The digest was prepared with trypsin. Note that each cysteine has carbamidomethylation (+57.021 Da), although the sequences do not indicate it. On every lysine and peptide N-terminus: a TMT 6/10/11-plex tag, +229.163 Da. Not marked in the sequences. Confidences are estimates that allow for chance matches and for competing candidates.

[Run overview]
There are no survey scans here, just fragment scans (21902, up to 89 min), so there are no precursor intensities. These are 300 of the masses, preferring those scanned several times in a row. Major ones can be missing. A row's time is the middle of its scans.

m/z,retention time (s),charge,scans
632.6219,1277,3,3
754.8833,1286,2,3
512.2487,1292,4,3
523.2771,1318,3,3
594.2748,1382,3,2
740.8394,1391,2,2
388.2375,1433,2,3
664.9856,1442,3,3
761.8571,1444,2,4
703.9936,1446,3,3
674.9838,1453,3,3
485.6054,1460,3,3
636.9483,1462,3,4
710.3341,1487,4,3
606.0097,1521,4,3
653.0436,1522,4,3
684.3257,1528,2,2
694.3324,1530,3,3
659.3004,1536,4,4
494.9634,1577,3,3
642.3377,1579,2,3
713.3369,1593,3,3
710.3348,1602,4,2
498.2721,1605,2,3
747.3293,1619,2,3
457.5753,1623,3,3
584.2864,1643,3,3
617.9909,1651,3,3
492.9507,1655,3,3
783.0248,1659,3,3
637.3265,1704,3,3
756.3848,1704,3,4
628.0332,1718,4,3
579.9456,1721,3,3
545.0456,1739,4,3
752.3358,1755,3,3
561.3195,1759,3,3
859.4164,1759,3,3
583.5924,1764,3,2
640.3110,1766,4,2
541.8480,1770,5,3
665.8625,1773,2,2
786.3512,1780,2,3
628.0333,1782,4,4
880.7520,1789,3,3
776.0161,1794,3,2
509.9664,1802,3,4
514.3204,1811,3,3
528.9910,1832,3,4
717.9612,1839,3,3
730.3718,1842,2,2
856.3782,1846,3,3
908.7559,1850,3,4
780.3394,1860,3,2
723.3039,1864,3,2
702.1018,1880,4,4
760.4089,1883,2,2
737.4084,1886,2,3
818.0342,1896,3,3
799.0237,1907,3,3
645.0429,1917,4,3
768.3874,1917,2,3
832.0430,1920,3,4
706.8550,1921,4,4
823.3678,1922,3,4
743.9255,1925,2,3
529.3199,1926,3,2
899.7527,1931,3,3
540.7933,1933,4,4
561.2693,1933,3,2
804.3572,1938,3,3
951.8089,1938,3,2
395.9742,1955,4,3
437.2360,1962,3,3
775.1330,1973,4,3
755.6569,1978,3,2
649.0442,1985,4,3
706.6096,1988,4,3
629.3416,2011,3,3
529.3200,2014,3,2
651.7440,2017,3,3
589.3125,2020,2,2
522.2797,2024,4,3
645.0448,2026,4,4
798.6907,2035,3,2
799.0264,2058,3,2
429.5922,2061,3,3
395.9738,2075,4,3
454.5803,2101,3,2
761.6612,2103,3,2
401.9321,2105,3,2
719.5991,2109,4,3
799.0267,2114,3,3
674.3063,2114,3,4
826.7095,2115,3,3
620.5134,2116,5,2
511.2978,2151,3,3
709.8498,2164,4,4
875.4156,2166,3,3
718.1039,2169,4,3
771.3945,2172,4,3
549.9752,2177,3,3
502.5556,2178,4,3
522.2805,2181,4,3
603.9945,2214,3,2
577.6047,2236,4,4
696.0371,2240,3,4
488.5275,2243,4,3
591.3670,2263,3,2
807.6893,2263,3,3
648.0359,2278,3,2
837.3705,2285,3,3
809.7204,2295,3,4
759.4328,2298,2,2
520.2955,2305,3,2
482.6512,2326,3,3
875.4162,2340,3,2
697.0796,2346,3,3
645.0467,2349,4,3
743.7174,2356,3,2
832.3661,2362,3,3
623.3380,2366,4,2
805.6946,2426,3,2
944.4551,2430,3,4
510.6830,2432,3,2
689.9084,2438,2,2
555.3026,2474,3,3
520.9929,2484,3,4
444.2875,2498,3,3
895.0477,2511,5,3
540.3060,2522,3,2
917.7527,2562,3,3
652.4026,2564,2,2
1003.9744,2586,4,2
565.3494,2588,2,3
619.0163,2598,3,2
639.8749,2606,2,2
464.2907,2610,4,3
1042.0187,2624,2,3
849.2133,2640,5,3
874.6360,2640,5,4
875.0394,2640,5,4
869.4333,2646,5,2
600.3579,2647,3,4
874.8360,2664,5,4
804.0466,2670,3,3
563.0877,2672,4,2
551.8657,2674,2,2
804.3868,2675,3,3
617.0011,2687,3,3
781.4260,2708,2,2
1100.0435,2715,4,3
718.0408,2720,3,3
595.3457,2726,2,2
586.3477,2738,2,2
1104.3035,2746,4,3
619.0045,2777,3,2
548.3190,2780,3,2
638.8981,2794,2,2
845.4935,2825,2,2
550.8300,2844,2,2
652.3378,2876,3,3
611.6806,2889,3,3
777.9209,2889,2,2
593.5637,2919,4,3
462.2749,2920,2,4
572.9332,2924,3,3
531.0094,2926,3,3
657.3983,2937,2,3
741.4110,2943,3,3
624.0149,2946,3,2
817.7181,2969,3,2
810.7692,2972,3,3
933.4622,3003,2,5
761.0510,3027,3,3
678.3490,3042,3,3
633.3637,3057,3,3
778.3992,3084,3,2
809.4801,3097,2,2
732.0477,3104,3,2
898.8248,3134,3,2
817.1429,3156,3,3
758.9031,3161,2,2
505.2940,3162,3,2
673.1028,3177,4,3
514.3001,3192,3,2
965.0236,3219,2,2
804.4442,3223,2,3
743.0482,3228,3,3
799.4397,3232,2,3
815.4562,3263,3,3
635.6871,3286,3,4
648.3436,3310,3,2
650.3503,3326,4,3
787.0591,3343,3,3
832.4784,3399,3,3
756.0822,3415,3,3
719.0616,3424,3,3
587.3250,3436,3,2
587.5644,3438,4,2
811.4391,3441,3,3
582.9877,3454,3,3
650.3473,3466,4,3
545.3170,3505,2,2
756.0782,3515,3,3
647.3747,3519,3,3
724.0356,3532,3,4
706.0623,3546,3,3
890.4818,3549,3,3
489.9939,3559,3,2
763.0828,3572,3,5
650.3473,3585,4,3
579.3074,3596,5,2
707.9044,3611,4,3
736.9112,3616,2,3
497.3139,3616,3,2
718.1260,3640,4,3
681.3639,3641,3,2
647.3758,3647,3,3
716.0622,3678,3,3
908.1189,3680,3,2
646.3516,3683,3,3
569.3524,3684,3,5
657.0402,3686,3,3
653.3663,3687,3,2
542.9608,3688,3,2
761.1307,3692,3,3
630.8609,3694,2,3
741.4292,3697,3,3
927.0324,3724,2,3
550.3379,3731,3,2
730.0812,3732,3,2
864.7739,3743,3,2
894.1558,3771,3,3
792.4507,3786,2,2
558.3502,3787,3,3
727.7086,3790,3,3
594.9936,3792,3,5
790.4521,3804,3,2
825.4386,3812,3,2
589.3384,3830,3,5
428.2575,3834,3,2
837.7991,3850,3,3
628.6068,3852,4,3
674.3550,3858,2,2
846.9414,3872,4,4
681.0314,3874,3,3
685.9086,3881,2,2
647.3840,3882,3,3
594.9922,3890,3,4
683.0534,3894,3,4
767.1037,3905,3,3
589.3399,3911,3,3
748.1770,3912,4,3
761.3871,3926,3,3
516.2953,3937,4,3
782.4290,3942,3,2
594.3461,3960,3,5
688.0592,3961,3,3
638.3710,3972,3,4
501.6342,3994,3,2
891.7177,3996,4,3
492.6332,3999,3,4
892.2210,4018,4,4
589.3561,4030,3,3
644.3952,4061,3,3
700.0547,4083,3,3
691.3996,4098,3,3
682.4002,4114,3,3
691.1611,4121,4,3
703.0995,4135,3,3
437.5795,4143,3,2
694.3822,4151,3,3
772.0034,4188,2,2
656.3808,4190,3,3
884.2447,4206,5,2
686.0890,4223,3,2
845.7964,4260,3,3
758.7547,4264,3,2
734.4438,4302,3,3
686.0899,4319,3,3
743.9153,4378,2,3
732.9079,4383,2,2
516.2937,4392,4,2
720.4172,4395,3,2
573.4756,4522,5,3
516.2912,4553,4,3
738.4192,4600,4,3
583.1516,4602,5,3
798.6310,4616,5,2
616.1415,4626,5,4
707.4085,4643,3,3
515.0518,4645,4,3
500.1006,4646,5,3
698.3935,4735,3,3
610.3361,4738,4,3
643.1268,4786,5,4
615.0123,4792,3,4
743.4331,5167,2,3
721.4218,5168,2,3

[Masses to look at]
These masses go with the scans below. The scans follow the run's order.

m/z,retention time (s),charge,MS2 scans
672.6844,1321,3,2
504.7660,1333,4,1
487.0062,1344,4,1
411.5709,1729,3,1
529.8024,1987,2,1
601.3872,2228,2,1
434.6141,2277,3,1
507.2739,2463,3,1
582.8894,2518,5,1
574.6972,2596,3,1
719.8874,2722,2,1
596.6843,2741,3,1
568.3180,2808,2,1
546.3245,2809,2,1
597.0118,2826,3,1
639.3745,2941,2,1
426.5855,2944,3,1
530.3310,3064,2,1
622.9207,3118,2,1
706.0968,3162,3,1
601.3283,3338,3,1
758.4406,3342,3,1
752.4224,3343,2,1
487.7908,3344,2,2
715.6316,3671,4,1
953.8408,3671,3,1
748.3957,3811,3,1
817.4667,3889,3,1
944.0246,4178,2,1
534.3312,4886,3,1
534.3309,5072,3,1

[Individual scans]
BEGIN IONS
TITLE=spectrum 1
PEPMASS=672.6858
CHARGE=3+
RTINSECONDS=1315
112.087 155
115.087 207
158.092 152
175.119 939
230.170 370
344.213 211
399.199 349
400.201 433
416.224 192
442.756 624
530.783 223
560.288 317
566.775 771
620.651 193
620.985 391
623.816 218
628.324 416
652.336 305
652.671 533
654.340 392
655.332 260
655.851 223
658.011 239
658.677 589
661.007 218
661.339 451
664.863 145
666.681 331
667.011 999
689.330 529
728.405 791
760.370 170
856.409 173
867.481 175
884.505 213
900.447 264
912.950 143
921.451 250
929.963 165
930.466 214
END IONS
Ion assignments:
- 175.119: y1
- 728.405: y6
- 884.505: y7
- 442.756: y7^2+
- 344.213: b1
- 560.288: b3
- 689.330: b4
- 760.370: b5
- 566.775: b8^2+
- 158.092: y1-NH3
- 867.481: y7-NH3
- 655.851: y11-NH3^2+
- 856.409: b13-NH3^2+
- 912.950: b14-NH3^2+
- 661.339: a4
- 666.681: precursor-H2O^3+
- 667.011: precursor-NH3^3+
- 112.087: imm. R-NH3
- 230.170: tag ion
Putative peptide: NSEEARTDRPSQQLR
Chance of being right: 99%

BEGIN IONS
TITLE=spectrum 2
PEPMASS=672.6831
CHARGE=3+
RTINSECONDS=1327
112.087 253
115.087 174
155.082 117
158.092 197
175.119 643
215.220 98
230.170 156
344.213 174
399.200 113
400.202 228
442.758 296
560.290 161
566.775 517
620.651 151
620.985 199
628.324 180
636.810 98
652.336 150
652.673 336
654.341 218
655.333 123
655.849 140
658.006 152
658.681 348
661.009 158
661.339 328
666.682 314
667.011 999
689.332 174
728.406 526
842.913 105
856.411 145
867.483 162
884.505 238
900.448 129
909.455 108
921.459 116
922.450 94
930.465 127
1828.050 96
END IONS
The same precursor as scan 1 and at about the same time. The peaks in common include that scan's b1, b3, b4, b8^2+, y1, y6, y7 and y7^2+.
Ion assignments:
- 175.119: y1
- 728.406: y6
- 884.505: y7
- 442.758: y7^2+
- 344.213: b1
- 560.290: b3
- 689.332: b4
- 566.775: b8^2+
- 158.092: y1-NH3
- 867.483: y7-NH3
- 655.849: y11-NH3^2+
- 856.411: b13-NH3^2+
- 661.339: a4
- 666.682: precursor-H2O^3+
- 667.011: precursor-NH3^3+
- 112.087: imm. R-NH3
- 230.170: tag ion
Putative peptide: NSEEARTDRPSQQLR
Chance of being right: 90%

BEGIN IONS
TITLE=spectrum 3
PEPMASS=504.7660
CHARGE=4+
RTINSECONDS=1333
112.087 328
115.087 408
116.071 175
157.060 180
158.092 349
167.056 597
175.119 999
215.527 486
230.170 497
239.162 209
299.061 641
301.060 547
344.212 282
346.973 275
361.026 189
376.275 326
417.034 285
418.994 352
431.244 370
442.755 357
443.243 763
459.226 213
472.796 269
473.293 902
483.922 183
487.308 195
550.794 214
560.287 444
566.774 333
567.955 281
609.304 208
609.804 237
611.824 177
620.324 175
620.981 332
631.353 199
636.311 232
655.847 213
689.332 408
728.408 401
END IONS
Same neutral mass as scan 1, at another charge and at about the same time. Shared peaks include scan 1's b1, b3, b4, b8^2+, y1, y6 and y7^2+.
Ion assignments:
- 175.119: y1
- 631.353: y5
- 728.408: y6
- 442.755: y7^2+
- 550.794: y9^2+
- 443.243: y11^3+
- 344.212: b1
- 431.244: b2
- 560.287: b3
- 689.332: b4
- 566.774: b8^2+
- 158.092: y1-NH3
- 620.324: y10-NH3^2+
- 655.847: y11-NH3^2+
- 636.311: b9-NH3^2+
- 112.087: imm. R-NH3
- 230.170: tag ion
Putative peptide: NSEEARTDRPSQQLR
Chance of being right: 99%

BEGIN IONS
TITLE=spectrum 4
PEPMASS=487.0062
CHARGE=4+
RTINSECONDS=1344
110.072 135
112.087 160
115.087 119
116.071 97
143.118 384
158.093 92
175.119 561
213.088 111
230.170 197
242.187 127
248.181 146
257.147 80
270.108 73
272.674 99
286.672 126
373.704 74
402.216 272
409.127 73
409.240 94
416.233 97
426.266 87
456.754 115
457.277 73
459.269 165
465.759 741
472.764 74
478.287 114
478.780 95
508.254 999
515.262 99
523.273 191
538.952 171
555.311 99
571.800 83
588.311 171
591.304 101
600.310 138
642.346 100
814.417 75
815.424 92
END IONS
Ion assignments:
- 175.119: y1
- 459.269: y4
- 588.311: y5
- 465.759: y8^2+
- 523.273: y9^2+
- 571.800: y10^2+
- 600.310: y11^2+
- 286.672: b3^2+
- 373.704: b5^2+
- 402.216: b6^2+
- 508.254: b8^2+
- 515.262: b13^3+
- 158.093: y1-NH3
- 814.417: y7-NH3
- 456.754: y8-H2O^2+
- 591.304: y11-H2O^2+
- 426.266: b2-NH3
- 555.311: b3-NH3
- 642.346: b4-NH3
- 213.088: int PD
- 270.108: int GPD
- 112.087: imm. R-NH3
- 230.170: tag ion
Putative peptide: RGESSGPDVSREGVQR
Chance of being right: 99%

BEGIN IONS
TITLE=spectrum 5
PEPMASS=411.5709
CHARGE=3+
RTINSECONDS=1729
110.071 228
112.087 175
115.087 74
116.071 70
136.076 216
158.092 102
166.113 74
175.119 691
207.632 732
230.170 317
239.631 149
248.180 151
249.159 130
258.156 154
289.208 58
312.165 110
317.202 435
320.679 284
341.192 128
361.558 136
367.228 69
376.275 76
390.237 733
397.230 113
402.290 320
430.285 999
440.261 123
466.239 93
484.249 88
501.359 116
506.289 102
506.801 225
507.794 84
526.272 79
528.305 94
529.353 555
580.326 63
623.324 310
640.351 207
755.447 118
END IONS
Ion assignments:
- 175.119: y1
- 166.113: y2^2+
- 239.631: y3^2+
- 317.202: b1
- 430.285: b2
- 529.353: b3
- 755.447: b5
- 158.092: y1-NH3
- 207.632: y3-CH4SO^2+
- 640.351: y5-CH4SO
- 289.208: a1
- 402.290: a2
- 501.359: a3
- 390.237: precursor-CH4SO^3+
- 112.087: imm. R-NH3
- 230.170: tag ion
Putative peptide: SIVPEM[+15.9949]RR
Chance of being right: 80%
Lower-ranked matches: other 20%

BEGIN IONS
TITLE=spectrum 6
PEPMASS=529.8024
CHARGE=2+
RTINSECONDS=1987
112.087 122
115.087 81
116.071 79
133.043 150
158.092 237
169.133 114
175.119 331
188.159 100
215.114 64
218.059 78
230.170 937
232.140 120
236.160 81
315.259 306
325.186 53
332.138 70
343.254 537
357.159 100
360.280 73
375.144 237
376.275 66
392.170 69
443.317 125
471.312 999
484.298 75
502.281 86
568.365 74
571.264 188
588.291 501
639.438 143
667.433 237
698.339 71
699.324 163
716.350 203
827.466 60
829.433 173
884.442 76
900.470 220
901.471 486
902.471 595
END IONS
Ion assignments:
- 175.119: y1
- 232.140: y2
- 392.170: y3
- 588.291: y5
- 716.350: y6
- 343.254: b1
- 471.312: b2
- 568.365: b3
- 667.433: b4
- 827.466: b5
- 158.092: y1-NH3
- 215.114: y2-NH3
- 375.144: y3-NH3
- 571.264: y5-NH3
- 699.324: y6-NH3
- 315.259: a1
- 443.317: a2
- 639.438: a4
- 218.059: int CG
- 325.186: int QPV
- 357.159: int PVC
- 112.087: imm. R-NH3
- 133.043: imm. C(cam)
- 230.170: tag ion
Putative peptide: LQPVCGR
Chance of being right: 99%

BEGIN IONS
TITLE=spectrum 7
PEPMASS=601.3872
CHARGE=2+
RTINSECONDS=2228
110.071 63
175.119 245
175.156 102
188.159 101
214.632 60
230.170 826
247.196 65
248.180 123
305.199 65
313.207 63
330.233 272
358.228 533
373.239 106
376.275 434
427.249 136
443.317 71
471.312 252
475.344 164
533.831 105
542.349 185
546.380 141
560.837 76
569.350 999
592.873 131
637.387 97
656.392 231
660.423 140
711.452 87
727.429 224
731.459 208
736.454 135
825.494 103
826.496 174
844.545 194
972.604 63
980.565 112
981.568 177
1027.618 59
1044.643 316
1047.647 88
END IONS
Ion assignments:
- 376.275: y1
- 475.344: y2
- 546.380: y3
- 660.423: y4
- 731.459: y5
- 844.545: y6
- 358.228: b1
- 471.312: b2
- 542.349: b3
- 656.392: b4
- 727.429: b5
- 826.496: b6
- 330.233: a1
- 443.317: a2
- 592.873: precursor-NH3^2+
- 230.170: tag ion
Putative peptide: QLANAVK
Chance of being right: 99%

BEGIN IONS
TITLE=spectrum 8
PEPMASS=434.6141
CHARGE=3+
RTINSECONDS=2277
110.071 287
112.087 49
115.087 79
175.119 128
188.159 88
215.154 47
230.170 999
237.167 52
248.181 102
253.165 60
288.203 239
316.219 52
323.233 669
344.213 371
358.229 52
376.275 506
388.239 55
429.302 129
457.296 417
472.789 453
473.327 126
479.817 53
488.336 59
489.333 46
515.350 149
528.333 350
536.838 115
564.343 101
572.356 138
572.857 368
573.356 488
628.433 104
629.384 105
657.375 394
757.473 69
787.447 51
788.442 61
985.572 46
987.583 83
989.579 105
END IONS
Ion assignments:
- 376.275: y1
- 323.233: y3^2+
- 479.817: y6^2+
- 344.213: b1
- 457.296: b2
- 528.333: b3
- 657.375: b4
- 515.350: y2-NH3
- 628.433: y3-NH3
- 757.473: y4-NH3
- 316.219: a1
- 429.302: a2
- 629.384: a4
- 112.087: imm. R-NH3
- 230.170: tag ion
Putative peptide: NIAELRK
Chance of being right: 98%

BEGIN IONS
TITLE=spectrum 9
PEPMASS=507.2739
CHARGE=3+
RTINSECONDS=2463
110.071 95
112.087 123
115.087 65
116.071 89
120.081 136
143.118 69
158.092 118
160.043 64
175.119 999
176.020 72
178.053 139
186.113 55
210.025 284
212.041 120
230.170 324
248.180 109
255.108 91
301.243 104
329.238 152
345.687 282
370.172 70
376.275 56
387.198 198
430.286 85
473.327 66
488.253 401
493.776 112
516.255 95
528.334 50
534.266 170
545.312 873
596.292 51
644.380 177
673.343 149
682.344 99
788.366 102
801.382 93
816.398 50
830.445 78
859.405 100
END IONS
Ion assignments:
- 175.119: y1
- 387.198: y3
- 534.266: y4
- 345.687: y5^2+
- 488.253: y8^2+
- 596.292: y10^2+
- 329.238: b1
- 430.286: b2
- 545.312: b3
- 644.380: b4
- 830.445: b6
- 493.776: b7^2+
- 673.343: b10^2+
- 158.092: y1-NH3
- 370.172: y3-NH3
- 516.255: y4-H2O
- 788.366: y6-NH3
- 859.405: y7-NH3
- 301.243: a1
- 112.087: imm. R-NH3
- 120.081: imm. F
- 230.170: tag ion
Putative peptide: VTDVADRFPDR
Chance of being right: 99%

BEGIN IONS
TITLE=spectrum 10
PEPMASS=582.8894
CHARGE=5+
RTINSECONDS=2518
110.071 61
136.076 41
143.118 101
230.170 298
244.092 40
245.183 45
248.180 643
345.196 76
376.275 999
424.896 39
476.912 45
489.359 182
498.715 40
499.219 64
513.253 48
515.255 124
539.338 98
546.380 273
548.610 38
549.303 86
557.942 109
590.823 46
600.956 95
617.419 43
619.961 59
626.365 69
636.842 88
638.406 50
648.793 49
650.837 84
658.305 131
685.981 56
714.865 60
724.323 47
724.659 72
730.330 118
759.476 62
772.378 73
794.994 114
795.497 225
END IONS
Ion assignments: no ion series assigned
Putative peptide: unknown

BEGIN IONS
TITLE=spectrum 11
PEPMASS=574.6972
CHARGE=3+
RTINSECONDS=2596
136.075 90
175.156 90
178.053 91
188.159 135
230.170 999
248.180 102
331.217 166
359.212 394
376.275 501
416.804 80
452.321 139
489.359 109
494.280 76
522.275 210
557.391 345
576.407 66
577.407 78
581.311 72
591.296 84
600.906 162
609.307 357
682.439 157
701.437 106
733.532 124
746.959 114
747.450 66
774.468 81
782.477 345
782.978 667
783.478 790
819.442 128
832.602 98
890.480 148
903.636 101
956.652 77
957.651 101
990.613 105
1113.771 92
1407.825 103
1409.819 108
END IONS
Ion assignments:
- 376.275: y1
- 733.532: y2
- 832.602: y3
- 416.804: y3^2+
- 903.636: y4
- 452.321: y4^2+
- 1113.771: y6
- 557.391: y6^2+
- 600.906: y7^2+
- 682.439: y8^2+
- 359.212: b1
- 522.275: b2
- 609.307: b3
- 819.442: b5
- 890.480: b6
- 591.296: b3-H2O
- 331.217: a1
- 494.280: a2
- 581.311: a3
- 136.075: imm. Y
- 230.170: tag ion
Putative peptide: EYSPLAVKK
Chance of being right: 99%

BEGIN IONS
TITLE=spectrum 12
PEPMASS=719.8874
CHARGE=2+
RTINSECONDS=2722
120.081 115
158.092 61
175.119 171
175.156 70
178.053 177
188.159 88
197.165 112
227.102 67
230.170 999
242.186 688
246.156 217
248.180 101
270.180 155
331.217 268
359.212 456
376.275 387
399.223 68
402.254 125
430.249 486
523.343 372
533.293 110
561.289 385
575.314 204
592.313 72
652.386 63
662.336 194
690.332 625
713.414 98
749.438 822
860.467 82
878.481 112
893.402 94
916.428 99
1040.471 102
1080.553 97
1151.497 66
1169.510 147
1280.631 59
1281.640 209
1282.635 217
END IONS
Ion assignments:
- 376.275: y1
- 523.343: y2
- 652.386: y3
- 749.438: y4
- 878.481: y5
- 1080.553: y7
- 359.212: b1
- 430.249: b2
- 561.289: b3
- 690.332: b4
- 916.428: b6
- 860.467: y5-H2O
- 331.217: a1
- 402.254: a2
- 533.293: a3
- 662.336: a4
- 227.102: int EP
- 120.081: imm. F
- 230.170: tag ion
Putative peptide: EAMEPEFK
Chance of being right: 99%

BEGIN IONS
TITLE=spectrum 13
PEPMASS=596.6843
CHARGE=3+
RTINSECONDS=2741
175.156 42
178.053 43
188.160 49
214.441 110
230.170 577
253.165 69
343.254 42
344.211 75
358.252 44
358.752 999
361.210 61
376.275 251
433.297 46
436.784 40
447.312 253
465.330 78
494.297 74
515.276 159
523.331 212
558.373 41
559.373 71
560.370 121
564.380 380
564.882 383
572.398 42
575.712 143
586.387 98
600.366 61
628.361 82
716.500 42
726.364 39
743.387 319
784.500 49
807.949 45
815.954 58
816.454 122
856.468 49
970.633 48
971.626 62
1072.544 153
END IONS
Ion assignments:
- 376.275: y1
- 447.312: y2
- 716.500: y4
- 358.752: y4^2+
- 523.331: y7^2+
- 344.211: b1
- 515.276: b3
- 628.361: b4
- 743.387: b5
- 856.468: b6
- 1072.544: b8
- 586.387: y3-NH3
- 726.364: b5-NH3
- 600.366: a4
- 230.170: tag ion
Putative peptide: NGNIDLTDLRAK
Chance of being right: 99%

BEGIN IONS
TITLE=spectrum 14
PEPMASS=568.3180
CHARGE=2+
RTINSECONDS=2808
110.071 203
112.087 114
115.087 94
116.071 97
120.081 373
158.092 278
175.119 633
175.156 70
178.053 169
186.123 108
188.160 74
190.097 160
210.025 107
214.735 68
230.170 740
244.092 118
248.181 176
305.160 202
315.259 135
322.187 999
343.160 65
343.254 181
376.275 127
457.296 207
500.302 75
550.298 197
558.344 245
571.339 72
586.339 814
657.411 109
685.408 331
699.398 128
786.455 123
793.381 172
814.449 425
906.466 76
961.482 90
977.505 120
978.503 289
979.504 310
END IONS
Ion assignments:
- 175.119: y1
- 322.187: y2
- 550.298: y4
- 793.381: y6
- 343.254: b1
- 457.296: b2
- 586.339: b3
- 685.408: b4
- 814.449: b5
- 158.092: y1-NH3
- 305.160: y2-NH3
- 315.259: a1
- 558.344: a3
- 657.411: a4
- 786.455: a5
- 244.092: int NE
- 343.160: int NEV
- 112.087: imm. R-NH3
- 120.081: imm. F
- 230.170: tag ion
Putative peptide: LNEVEFR
Chance of being right: 99%

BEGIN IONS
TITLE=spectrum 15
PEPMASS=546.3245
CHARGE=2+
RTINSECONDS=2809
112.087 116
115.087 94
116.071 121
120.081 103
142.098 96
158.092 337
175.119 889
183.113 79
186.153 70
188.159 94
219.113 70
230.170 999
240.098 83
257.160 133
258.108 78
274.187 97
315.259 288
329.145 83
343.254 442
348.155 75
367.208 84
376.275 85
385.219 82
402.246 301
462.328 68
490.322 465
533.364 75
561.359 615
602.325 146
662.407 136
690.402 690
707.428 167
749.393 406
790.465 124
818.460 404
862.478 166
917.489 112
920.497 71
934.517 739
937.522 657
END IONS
Ion assignments:
- 175.119: y1
- 274.187: y2
- 402.246: y3
- 602.325: y5
- 749.393: y6
- 343.254: b1
- 490.322: b2
- 561.359: b3
- 690.402: b4
- 818.460: b5
- 158.092: y1-NH3
- 257.160: y2-NH3
- 385.219: y3-NH3
- 315.259: a1
- 462.328: a2
- 533.364: a3
- 662.407: a4
- 790.465: a5
- 219.113: int FA
- 240.098: int EQ-H2O
- 258.108: int EQ
- 329.145: int AEQ
- 348.155: int FAE
- 112.087: imm. R-NH3
- 120.081: imm. F
- 230.170: tag ion
Putative peptide: LFAEQVR
Chance of being right: 99%

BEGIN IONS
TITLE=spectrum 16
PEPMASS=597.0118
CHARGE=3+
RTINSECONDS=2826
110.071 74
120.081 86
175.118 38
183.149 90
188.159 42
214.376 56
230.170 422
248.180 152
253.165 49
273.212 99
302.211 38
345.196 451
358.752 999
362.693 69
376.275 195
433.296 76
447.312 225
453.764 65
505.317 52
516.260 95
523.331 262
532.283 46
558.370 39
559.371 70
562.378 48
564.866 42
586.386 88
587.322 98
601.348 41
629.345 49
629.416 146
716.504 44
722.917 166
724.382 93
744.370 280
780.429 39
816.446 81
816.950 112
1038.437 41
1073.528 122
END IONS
Compared with scan 13, the neutral mass is about 0.98 Da heavier. The peaks in common include scan 13's y1, y2, y4^2+ and y7^2+. Moved by the same mass: scan 13's b1 to 345.196, b3 to 516.260, b4 to 629.345, b5 to 744.370, b8 to 1073.528.
Ion assignments:
- 376.275: y1
- 447.312: y2
- 302.211: y3^2+
- 358.752: y4^2+
- 523.331: y7^2+
- 722.917: y11^2+
- 345.196: b1
- 516.260: b3
- 629.345: b4
- 744.370: b5
- 1073.528: b8
- 586.386: y3-NH3
- 601.348: a4
- 230.170: tag ion
Putative peptide: N[+0.9840]GNIDLTDLRAK
Chance of being right: 99%

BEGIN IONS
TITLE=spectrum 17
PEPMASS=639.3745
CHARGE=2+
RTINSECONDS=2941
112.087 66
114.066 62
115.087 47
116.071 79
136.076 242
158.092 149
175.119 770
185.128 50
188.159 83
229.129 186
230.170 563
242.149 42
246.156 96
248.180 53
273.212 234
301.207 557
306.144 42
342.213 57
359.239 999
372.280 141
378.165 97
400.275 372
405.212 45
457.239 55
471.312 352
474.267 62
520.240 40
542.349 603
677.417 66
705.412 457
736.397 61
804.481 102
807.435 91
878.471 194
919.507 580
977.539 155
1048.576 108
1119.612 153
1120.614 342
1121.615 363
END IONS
Ion assignments:
- 175.119: y1
- 246.156: y2
- 359.239: y3
- 474.267: y4
- 736.397: y6
- 807.435: y7
- 878.471: y8
- 977.539: y9
- 301.207: b1
- 400.275: b2
- 471.312: b3
- 542.349: b4
- 705.412: b5
- 804.481: b6
- 919.507: b7
- 158.092: y1-NH3
- 229.129: y2-NH3
- 342.213: y3-NH3
- 457.239: y4-NH3
- 273.212: a1
- 372.280: a2
- 677.417: a5
- 185.128: int IA
- 242.149: int VAA
- 306.144: int AAY
- 378.165: int YVD
- 405.212: int VAAY
- 112.087: imm. R-NH3
- 136.076: imm. Y
- 230.170: tag ion
Putative peptide: AVAAYVDIAR
Chance of being right: 99%

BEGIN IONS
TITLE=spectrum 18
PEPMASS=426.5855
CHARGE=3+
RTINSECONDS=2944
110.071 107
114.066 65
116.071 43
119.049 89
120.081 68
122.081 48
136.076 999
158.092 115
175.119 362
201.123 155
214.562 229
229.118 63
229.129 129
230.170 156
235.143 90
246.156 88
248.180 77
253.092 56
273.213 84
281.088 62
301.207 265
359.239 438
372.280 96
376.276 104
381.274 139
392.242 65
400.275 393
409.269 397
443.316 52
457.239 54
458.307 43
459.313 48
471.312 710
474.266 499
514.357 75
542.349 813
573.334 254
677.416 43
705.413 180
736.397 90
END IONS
The same neutral mass as scan 17, at another charge and at about the same time. Recurring here: that scan's b3, b4, b5, y1, y2, y3, y4 and y6.
Ion assignments:
- 175.119: y1
- 246.156: y2
- 359.239: y3
- 474.266: y4
- 573.334: y5
- 736.397: y6
- 301.207: b1
- 400.275: b2
- 471.312: b3
- 542.349: b4
- 705.413: b5
- 158.092: y1-NH3
- 229.129: y2-NH3
- 457.239: y4-NH3
- 273.213: a1
- 372.280: a2
- 443.316: a3
- 514.357: a4
- 677.416: a5
- 201.123: int DI-CO
- 229.118: int DI
- 136.076: imm. Y
- 230.170: tag ion
Putative peptide: AVAAYVDIAR
Chance of being right: 99%

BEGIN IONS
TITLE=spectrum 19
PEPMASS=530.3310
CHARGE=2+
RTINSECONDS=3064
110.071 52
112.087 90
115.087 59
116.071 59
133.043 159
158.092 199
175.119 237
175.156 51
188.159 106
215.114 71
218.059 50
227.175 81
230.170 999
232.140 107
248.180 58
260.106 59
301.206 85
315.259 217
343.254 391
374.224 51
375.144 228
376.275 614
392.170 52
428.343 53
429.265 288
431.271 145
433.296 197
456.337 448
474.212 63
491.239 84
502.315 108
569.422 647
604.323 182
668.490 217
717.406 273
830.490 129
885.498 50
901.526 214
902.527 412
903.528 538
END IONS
Ion assignments:
- 175.119: y1
- 232.140: y2
- 392.170: y3
- 491.239: y4
- 604.323: y5
- 717.406: y6
- 343.254: b1
- 456.337: b2
- 569.422: b3
- 668.490: b4
- 158.092: y1-NH3
- 215.114: y2-NH3
- 375.144: y3-NH3
- 474.212: y4-NH3
- 315.259: a1
- 428.343: a2
- 218.059: int CG
- 227.175: int IL
- 260.106: int VC
- 112.087: imm. R-NH3
- 133.043: imm. C(cam)
- 230.170: tag ion
Putative peptide: LILVCGR
Chance of being right: 99%

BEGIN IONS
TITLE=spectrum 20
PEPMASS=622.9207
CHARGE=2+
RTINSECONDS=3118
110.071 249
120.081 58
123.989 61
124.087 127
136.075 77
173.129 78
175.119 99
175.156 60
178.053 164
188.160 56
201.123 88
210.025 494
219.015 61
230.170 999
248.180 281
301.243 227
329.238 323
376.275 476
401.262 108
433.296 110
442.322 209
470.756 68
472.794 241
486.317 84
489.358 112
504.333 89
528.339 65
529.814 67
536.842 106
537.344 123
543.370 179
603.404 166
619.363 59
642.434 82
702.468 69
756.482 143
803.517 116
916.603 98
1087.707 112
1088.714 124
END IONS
Ion assignments:
- 376.275: y1
- 489.358: y2
- 603.404: y3
- 702.468: y4
- 803.517: y5
- 916.603: y6
- 329.238: b1
- 442.322: b2
- 543.370: b3
- 642.434: b4
- 756.482: b5
- 301.243: a1
- 230.170: tag ion
Putative peptide: VLTVNIK
Chance of being right: 99%

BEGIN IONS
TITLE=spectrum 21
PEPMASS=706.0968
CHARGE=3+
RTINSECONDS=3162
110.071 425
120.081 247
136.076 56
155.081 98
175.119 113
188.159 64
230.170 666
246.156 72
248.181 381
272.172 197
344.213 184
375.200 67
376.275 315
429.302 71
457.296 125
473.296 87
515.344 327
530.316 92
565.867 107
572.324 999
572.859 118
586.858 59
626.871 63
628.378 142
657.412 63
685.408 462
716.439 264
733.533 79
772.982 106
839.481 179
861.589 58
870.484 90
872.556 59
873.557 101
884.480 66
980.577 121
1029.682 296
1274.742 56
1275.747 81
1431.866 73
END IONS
Ion assignments:
- 376.275: y1
- 733.533: y2
- 861.589: y3
- 1029.682: y5
- 515.344: y5^2+
- 565.867: y6^2+
- 1431.866: y9
- 716.439: y9^2+
- 772.982: y10^2+
- 344.213: b1
- 457.296: b2
- 572.324: b3
- 685.408: b4
- 839.481: b6
- 429.302: a2
- 657.412: a4
- 155.081: int PG
- 120.081: imm. F
- 230.170: tag ion
Putative peptide: NLDLPGFTPAQKK
Chance of being right: 99%

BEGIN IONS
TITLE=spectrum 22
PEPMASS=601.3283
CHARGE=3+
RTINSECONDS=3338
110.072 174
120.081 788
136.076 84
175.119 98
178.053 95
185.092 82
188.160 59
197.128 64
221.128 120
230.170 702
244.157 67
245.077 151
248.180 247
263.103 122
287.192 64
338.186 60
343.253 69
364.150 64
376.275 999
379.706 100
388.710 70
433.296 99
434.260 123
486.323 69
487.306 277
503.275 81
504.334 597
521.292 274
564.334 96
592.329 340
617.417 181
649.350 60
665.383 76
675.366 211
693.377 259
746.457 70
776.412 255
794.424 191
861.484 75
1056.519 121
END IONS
Ion assignments:
- 376.275: y1
- 504.334: y2
- 617.417: y3
- 746.457: y4
- 861.484: y5
- 287.192: b1
- 434.260: b2
- 521.292: b3
- 592.329: b4
- 693.377: b5
- 794.424: b6
- 1056.519: b8
- 486.323: y2-H2O
- 487.306: y2-NH3
- 244.157: y2-NH3^2+
- 675.366: b5-H2O
- 776.412: b6-H2O
- 564.334: a4
- 665.383: a5
- 245.077: int DE
- 263.103: int FD
- 364.150: int TFD
- 120.081: imm. F
- 230.170: tag ion
Putative peptide: GFSATTFDELQK
Chance of being right: 99%

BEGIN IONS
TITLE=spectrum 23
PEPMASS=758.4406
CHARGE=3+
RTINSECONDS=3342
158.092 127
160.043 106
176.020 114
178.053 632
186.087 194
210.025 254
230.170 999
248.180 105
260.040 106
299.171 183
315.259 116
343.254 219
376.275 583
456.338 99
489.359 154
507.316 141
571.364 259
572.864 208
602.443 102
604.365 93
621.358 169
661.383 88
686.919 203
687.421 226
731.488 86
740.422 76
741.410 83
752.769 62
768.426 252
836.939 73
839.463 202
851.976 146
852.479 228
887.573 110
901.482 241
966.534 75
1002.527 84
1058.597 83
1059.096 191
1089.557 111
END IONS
Ion assignments:
- 376.275: y1
- 489.359: y2
- 602.443: y3
- 731.488: y4
- 887.573: y6
- 572.864: y8^2+
- 686.919: y10^2+
- 851.976: y13^2+
- 343.254: b1
- 456.338: b2
- 571.364: b3
- 901.482: b6
- 315.259: a1
- 752.769: precursor-NH3^3+
- 230.170: tag ion
- 687.421: y10^2+ M+1
- 852.479: y13^2+ M+1
Putative peptide: LIDSQDVETRGVEILK
Chance of being right: 99%

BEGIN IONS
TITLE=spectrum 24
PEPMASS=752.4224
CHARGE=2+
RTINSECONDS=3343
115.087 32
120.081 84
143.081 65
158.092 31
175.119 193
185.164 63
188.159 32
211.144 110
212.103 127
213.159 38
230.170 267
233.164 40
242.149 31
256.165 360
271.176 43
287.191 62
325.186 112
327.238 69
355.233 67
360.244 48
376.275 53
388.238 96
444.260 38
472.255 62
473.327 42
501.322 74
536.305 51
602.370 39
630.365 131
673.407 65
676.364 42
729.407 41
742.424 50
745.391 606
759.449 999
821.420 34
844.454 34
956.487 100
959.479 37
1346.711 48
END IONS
Ion assignments:
- 175.119: y1
- 759.449: y6
- 287.191: b1
- 388.238: b2
- 501.322: b3
- 630.365: b4
- 745.391: b5
- 956.487: b7
- 158.092: y1-NH3
- 271.176: y2-NH3
- 742.424: y6-NH3
- 360.244: a2
- 473.327: a3
- 602.370: a4
- 212.103: int PN
- 325.186: int PNL
- 472.255: int PNLF
- 120.081: imm. F
- 230.170: tag ion
Putative peptide: GTLEDPNLFIR
Chance of being right: 99%

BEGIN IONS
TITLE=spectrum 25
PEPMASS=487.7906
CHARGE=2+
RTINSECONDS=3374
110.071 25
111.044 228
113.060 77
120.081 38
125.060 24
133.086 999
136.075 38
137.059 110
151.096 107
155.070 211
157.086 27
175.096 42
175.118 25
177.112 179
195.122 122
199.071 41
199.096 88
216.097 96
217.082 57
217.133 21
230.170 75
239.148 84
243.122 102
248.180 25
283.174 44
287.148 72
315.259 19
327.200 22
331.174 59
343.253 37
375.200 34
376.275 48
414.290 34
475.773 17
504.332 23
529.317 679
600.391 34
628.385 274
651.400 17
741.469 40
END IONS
Ion assignments:
- 343.253: b1
- 414.290: b2
- 529.317: b3
- 628.385: b4
- 741.469: b5
- 216.097: y2-H2O
- 217.082: y2-NH3
- 315.259: a1
- 600.391: a4
- 230.170: tag ion
Putative peptide: LADVLQS
Chance of being right: 90%

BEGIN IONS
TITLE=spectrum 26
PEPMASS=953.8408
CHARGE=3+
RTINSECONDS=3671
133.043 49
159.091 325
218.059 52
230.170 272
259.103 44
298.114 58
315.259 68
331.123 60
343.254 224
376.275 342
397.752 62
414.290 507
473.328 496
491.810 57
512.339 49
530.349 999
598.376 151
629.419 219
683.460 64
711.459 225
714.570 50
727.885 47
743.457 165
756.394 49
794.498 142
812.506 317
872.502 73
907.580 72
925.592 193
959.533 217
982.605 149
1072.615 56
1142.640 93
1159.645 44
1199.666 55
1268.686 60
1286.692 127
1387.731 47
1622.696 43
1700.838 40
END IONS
Ion assignments:
- 376.275: y1
- 473.328: y2
- 530.349: y3
- 629.419: y4
- 743.457: y5
- 872.502: y6
- 959.533: y7
- 1072.615: y8
- 1159.645: y9
- 1387.731: y12
- 343.254: b1
- 414.290: b2
- 598.376: b4
- 711.459: b5
- 812.506: b6
- 925.592: b7
- 982.605: b8
- 1142.640: b9
- 1199.666: b10
- 1286.692: b11
- 512.339: y3-H2O
- 794.498: b6-H2O
- 907.580: b7-H2O
- 1268.686: b11-H2O
- 315.259: a1
- 683.460: a5
- 218.059: int GC
- 259.103: int GNS
- 331.123: int SEN
- 133.043: imm. C(cam)
- 159.091: imm. W
- 230.170: tag ion
Putative peptide: LAPSLTLGCGSWGGNSISENVGPK
Chance of being right: 99%

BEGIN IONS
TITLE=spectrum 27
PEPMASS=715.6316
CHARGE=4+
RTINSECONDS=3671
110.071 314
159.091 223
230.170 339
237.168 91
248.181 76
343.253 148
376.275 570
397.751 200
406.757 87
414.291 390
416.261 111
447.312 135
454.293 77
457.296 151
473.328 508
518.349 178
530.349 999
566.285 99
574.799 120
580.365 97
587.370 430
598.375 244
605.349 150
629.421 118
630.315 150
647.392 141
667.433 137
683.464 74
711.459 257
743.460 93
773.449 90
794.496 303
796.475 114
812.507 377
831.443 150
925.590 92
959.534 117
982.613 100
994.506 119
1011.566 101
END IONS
Same neutral mass as scan 26, in a different charge state and at about the same time. The peaks in common include that scan's b7, b8, y1, y2, y3, y4, y5 and y7.
Ion assignments:
- 376.275: y1
- 473.328: y2
- 237.168: y2^2+
- 530.349: y3
- 629.421: y4
- 743.460: y5
- 959.534: y7
- 343.253: b1
- 414.291: b2
- 598.375: b4
- 711.459: b5
- 812.507: b6
- 925.590: b7
- 982.613: b8
- 580.365: b4-H2O
- 794.496: b6-H2O
- 683.464: a5
- 159.091: imm. W
- 230.170: tag ion
Putative peptide: LAPSLTLGCGSWGGNSISENVGPK
Chance of being right: 99%
Likely also present: NLPIETNIM[+15.9949]DLEAAK (3+, m/z 716.06): y2 447.312, b2 457.296, y3 518.349, y4 647.392, b4 667.433, b5 796.475, b7 1011.566

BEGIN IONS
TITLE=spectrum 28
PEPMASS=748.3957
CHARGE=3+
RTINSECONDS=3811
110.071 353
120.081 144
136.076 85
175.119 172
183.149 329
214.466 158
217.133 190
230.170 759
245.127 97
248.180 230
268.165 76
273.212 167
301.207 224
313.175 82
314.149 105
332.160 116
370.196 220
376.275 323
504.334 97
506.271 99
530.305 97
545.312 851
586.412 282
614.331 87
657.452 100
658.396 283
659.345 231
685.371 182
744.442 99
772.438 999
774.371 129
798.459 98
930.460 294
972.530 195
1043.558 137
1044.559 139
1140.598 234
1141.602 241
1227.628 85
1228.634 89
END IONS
Ion assignments:
- 175.119: y1
- 530.305: y4
- 659.345: y5
- 774.371: y6
- 930.460: y8
- 1140.598: y10
- 1227.628: y11
- 545.312: b3
- 658.396: b4
- 772.438: b5
- 744.442: a5
- 217.133: int PF-CO
- 245.127: int PF
- 268.165: int PIG
- 314.149: int PFS-H2O
- 332.160: int PFS
- 120.081: imm. F
- 230.170: tag ion
- 1141.602: y10 M+1
- 1228.634: y11 M+1
Putative peptide: SLDINPFSPIGVDEQQVR
Chance of being right: 90%
Likely also present: TGPEAILELEHM[+15.9949]GLPFSR (3+, m/z 748.06): y4 506.271, b4 614.331, b5 685.371, b6 798.459

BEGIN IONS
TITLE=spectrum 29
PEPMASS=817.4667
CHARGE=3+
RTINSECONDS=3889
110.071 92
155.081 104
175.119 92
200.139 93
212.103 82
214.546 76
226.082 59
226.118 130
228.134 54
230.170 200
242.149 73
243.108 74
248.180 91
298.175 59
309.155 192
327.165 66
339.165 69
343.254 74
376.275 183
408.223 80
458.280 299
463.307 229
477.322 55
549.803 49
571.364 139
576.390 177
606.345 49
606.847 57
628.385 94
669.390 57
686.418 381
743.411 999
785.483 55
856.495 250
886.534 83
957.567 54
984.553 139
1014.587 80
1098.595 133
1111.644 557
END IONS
Ion assignments:
- 175.119: y1
- 686.418: y6
- 785.483: y7
- 886.534: y8
- 957.567: y9
- 1014.587: y10
- 1111.644: y11
- 343.254: b1
- 458.280: b2
- 571.364: b3
- 628.385: b4
- 743.411: b5
- 856.495: b6
- 984.553: b7
- 1098.595: b8
- 669.390: y6-NH3
- 155.081: int PG
- 200.139: int NL-CO
- 226.118: int QP
- 228.134: int NL
- 242.149: int LQ
- 243.108: int QN
- 298.175: int TVP
- 327.165: int PGAT
- 230.170: tag ion
Putative peptide: IDIGDLQNLQPGATVPVTLTR
Chance of being right: 99%

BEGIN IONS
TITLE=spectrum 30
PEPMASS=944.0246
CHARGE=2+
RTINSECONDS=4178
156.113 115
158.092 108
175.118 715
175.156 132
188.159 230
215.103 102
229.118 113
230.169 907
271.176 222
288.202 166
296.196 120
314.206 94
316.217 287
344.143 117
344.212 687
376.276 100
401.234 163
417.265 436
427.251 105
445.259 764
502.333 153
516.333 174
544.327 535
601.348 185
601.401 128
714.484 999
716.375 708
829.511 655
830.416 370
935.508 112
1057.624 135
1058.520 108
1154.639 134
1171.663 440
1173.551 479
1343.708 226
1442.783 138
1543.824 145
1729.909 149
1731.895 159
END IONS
Ion assignments:
- 175.118: y1
- 288.202: y2
- 502.333: y4
- 601.401: y5
- 714.484: y6
- 829.511: y7
- 1057.624: y9
- 1171.663: y10
- 1343.708: y12
- 1442.783: y13
- 1543.824: y14
- 344.212: b1
- 445.259: b2
- 544.327: b3
- 601.348: b4
- 716.375: b5
- 830.416: b6
- 1058.520: b8
- 1173.551: b9
- 158.092: y1-NH3
- 271.176: y2-NH3
- 1154.639: y10-NH3
- 427.251: b2-H2O
- 316.217: a1
- 417.265: a2
- 516.333: a3
- 935.508: precursor-NH3^2+
- 229.118: int LD
- 296.196: int LVT-H2O
- 314.206: int LVT
- 344.143: int LDD
- 230.169: tag ion
Putative peptide: NTVGDNLDDLVTILR
Chance of being right: 99%

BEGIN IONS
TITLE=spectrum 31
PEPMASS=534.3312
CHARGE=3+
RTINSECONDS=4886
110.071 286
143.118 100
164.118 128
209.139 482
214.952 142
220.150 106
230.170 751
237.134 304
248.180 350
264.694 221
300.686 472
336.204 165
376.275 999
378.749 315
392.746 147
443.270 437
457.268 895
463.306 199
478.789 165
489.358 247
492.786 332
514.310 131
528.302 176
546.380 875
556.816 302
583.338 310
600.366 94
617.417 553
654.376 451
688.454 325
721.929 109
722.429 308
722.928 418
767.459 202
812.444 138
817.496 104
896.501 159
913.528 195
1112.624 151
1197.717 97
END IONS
Ion assignments:
- 376.275: y1
- 489.358: y2
- 546.380: y3
- 617.417: y4
- 688.454: y5
- 817.496: y6
- 600.366: b3
- 300.686: b3^2+
- 336.204: b4^2+
- 392.746: b5^2+
- 913.528: b6
- 457.268: b6^2+
- 492.786: b7^2+
- 528.302: b8^2+
- 1112.624: b9
- 556.816: b9^2+
- 583.338: b3-NH3
- 654.376: b4-NH3
- 767.459: b5-NH3
- 896.501: b6-NH3
- 230.170: tag ion
Putative peptide: VRDALEAAGLK
Chance of being right: 99%

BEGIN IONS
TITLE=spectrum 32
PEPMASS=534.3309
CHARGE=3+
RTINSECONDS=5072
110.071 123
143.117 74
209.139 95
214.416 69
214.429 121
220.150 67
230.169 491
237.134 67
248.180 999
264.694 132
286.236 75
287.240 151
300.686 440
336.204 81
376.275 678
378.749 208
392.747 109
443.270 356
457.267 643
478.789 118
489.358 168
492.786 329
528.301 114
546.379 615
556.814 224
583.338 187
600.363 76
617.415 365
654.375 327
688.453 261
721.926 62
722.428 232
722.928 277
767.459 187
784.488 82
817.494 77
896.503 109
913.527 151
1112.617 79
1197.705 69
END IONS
The same precursor as scan 31, but 3 min later. The peaks in common include that scan's b9, b9^2+, y1, y2, y3, y4, y5 and y6.
Ion assignments:
- 376.275: y1
- 489.358: y2
- 546.379: y3
- 617.415: y4
- 688.453: y5
- 817.494: y6
- 600.363: b3
- 300.686: b3^2+
- 336.204: b4^2+
- 784.488: b5
- 392.747: b5^2+
- 913.527: b6
- 457.267: b6^2+
- 492.786: b7^2+
- 528.301: b8^2+
- 1112.617: b9
- 556.814: b9^2+
- 583.338: b3-NH3
- 654.375: b4-NH3
- 767.459: b5-NH3
- 896.503: b6-NH3
- 230.169: tag ion
Putative peptide: VRDALEAAGLK
Chance of being right: 99%

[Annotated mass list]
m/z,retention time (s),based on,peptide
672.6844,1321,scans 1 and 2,NSEEARTDRPSQQLR
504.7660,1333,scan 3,NSEEARTDRPSQQLR
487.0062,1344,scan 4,RGESSGPDVSREGVQR
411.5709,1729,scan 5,SIVPEM[+15.9949]RR (uncertain)
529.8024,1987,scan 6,LQPVCGR
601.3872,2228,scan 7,QLANAVK
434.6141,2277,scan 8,NIAELRK
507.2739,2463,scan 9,VTDVADRFPDR
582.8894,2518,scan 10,no label
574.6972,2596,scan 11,EYSPLAVKK
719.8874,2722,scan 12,EAMEPEFK
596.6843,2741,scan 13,NGNIDLTDLRAK
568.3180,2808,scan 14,LNEVEFR
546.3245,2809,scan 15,LFAEQVR
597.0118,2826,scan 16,N[+0.9840]GNIDLTDLRAK
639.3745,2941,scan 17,AVAAYVDIAR
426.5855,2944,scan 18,AVAAYVDIAR
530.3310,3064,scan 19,LILVCGR
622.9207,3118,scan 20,VLTVNIK
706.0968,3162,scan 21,NLDLPGFTPAQKK
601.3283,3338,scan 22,GFSATTFDELQK
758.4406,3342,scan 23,LIDSQDVETRGVEILK
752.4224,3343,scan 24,GTLEDPNLFIR
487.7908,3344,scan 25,LADVLQS
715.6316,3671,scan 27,LAPSLTLGCGSWGGNSISENVGPK
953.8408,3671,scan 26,LAPSLTLGCGSWGGNSISENVGPK
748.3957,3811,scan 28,SLDINPFSPIGVDEQQVR
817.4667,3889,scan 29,IDIGDLQNLQPGATVPVTLTR
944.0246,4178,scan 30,NTVGDNLDDLVTILR
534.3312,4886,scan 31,VRDALEAAGLK
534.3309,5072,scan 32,VRDALEAAGLK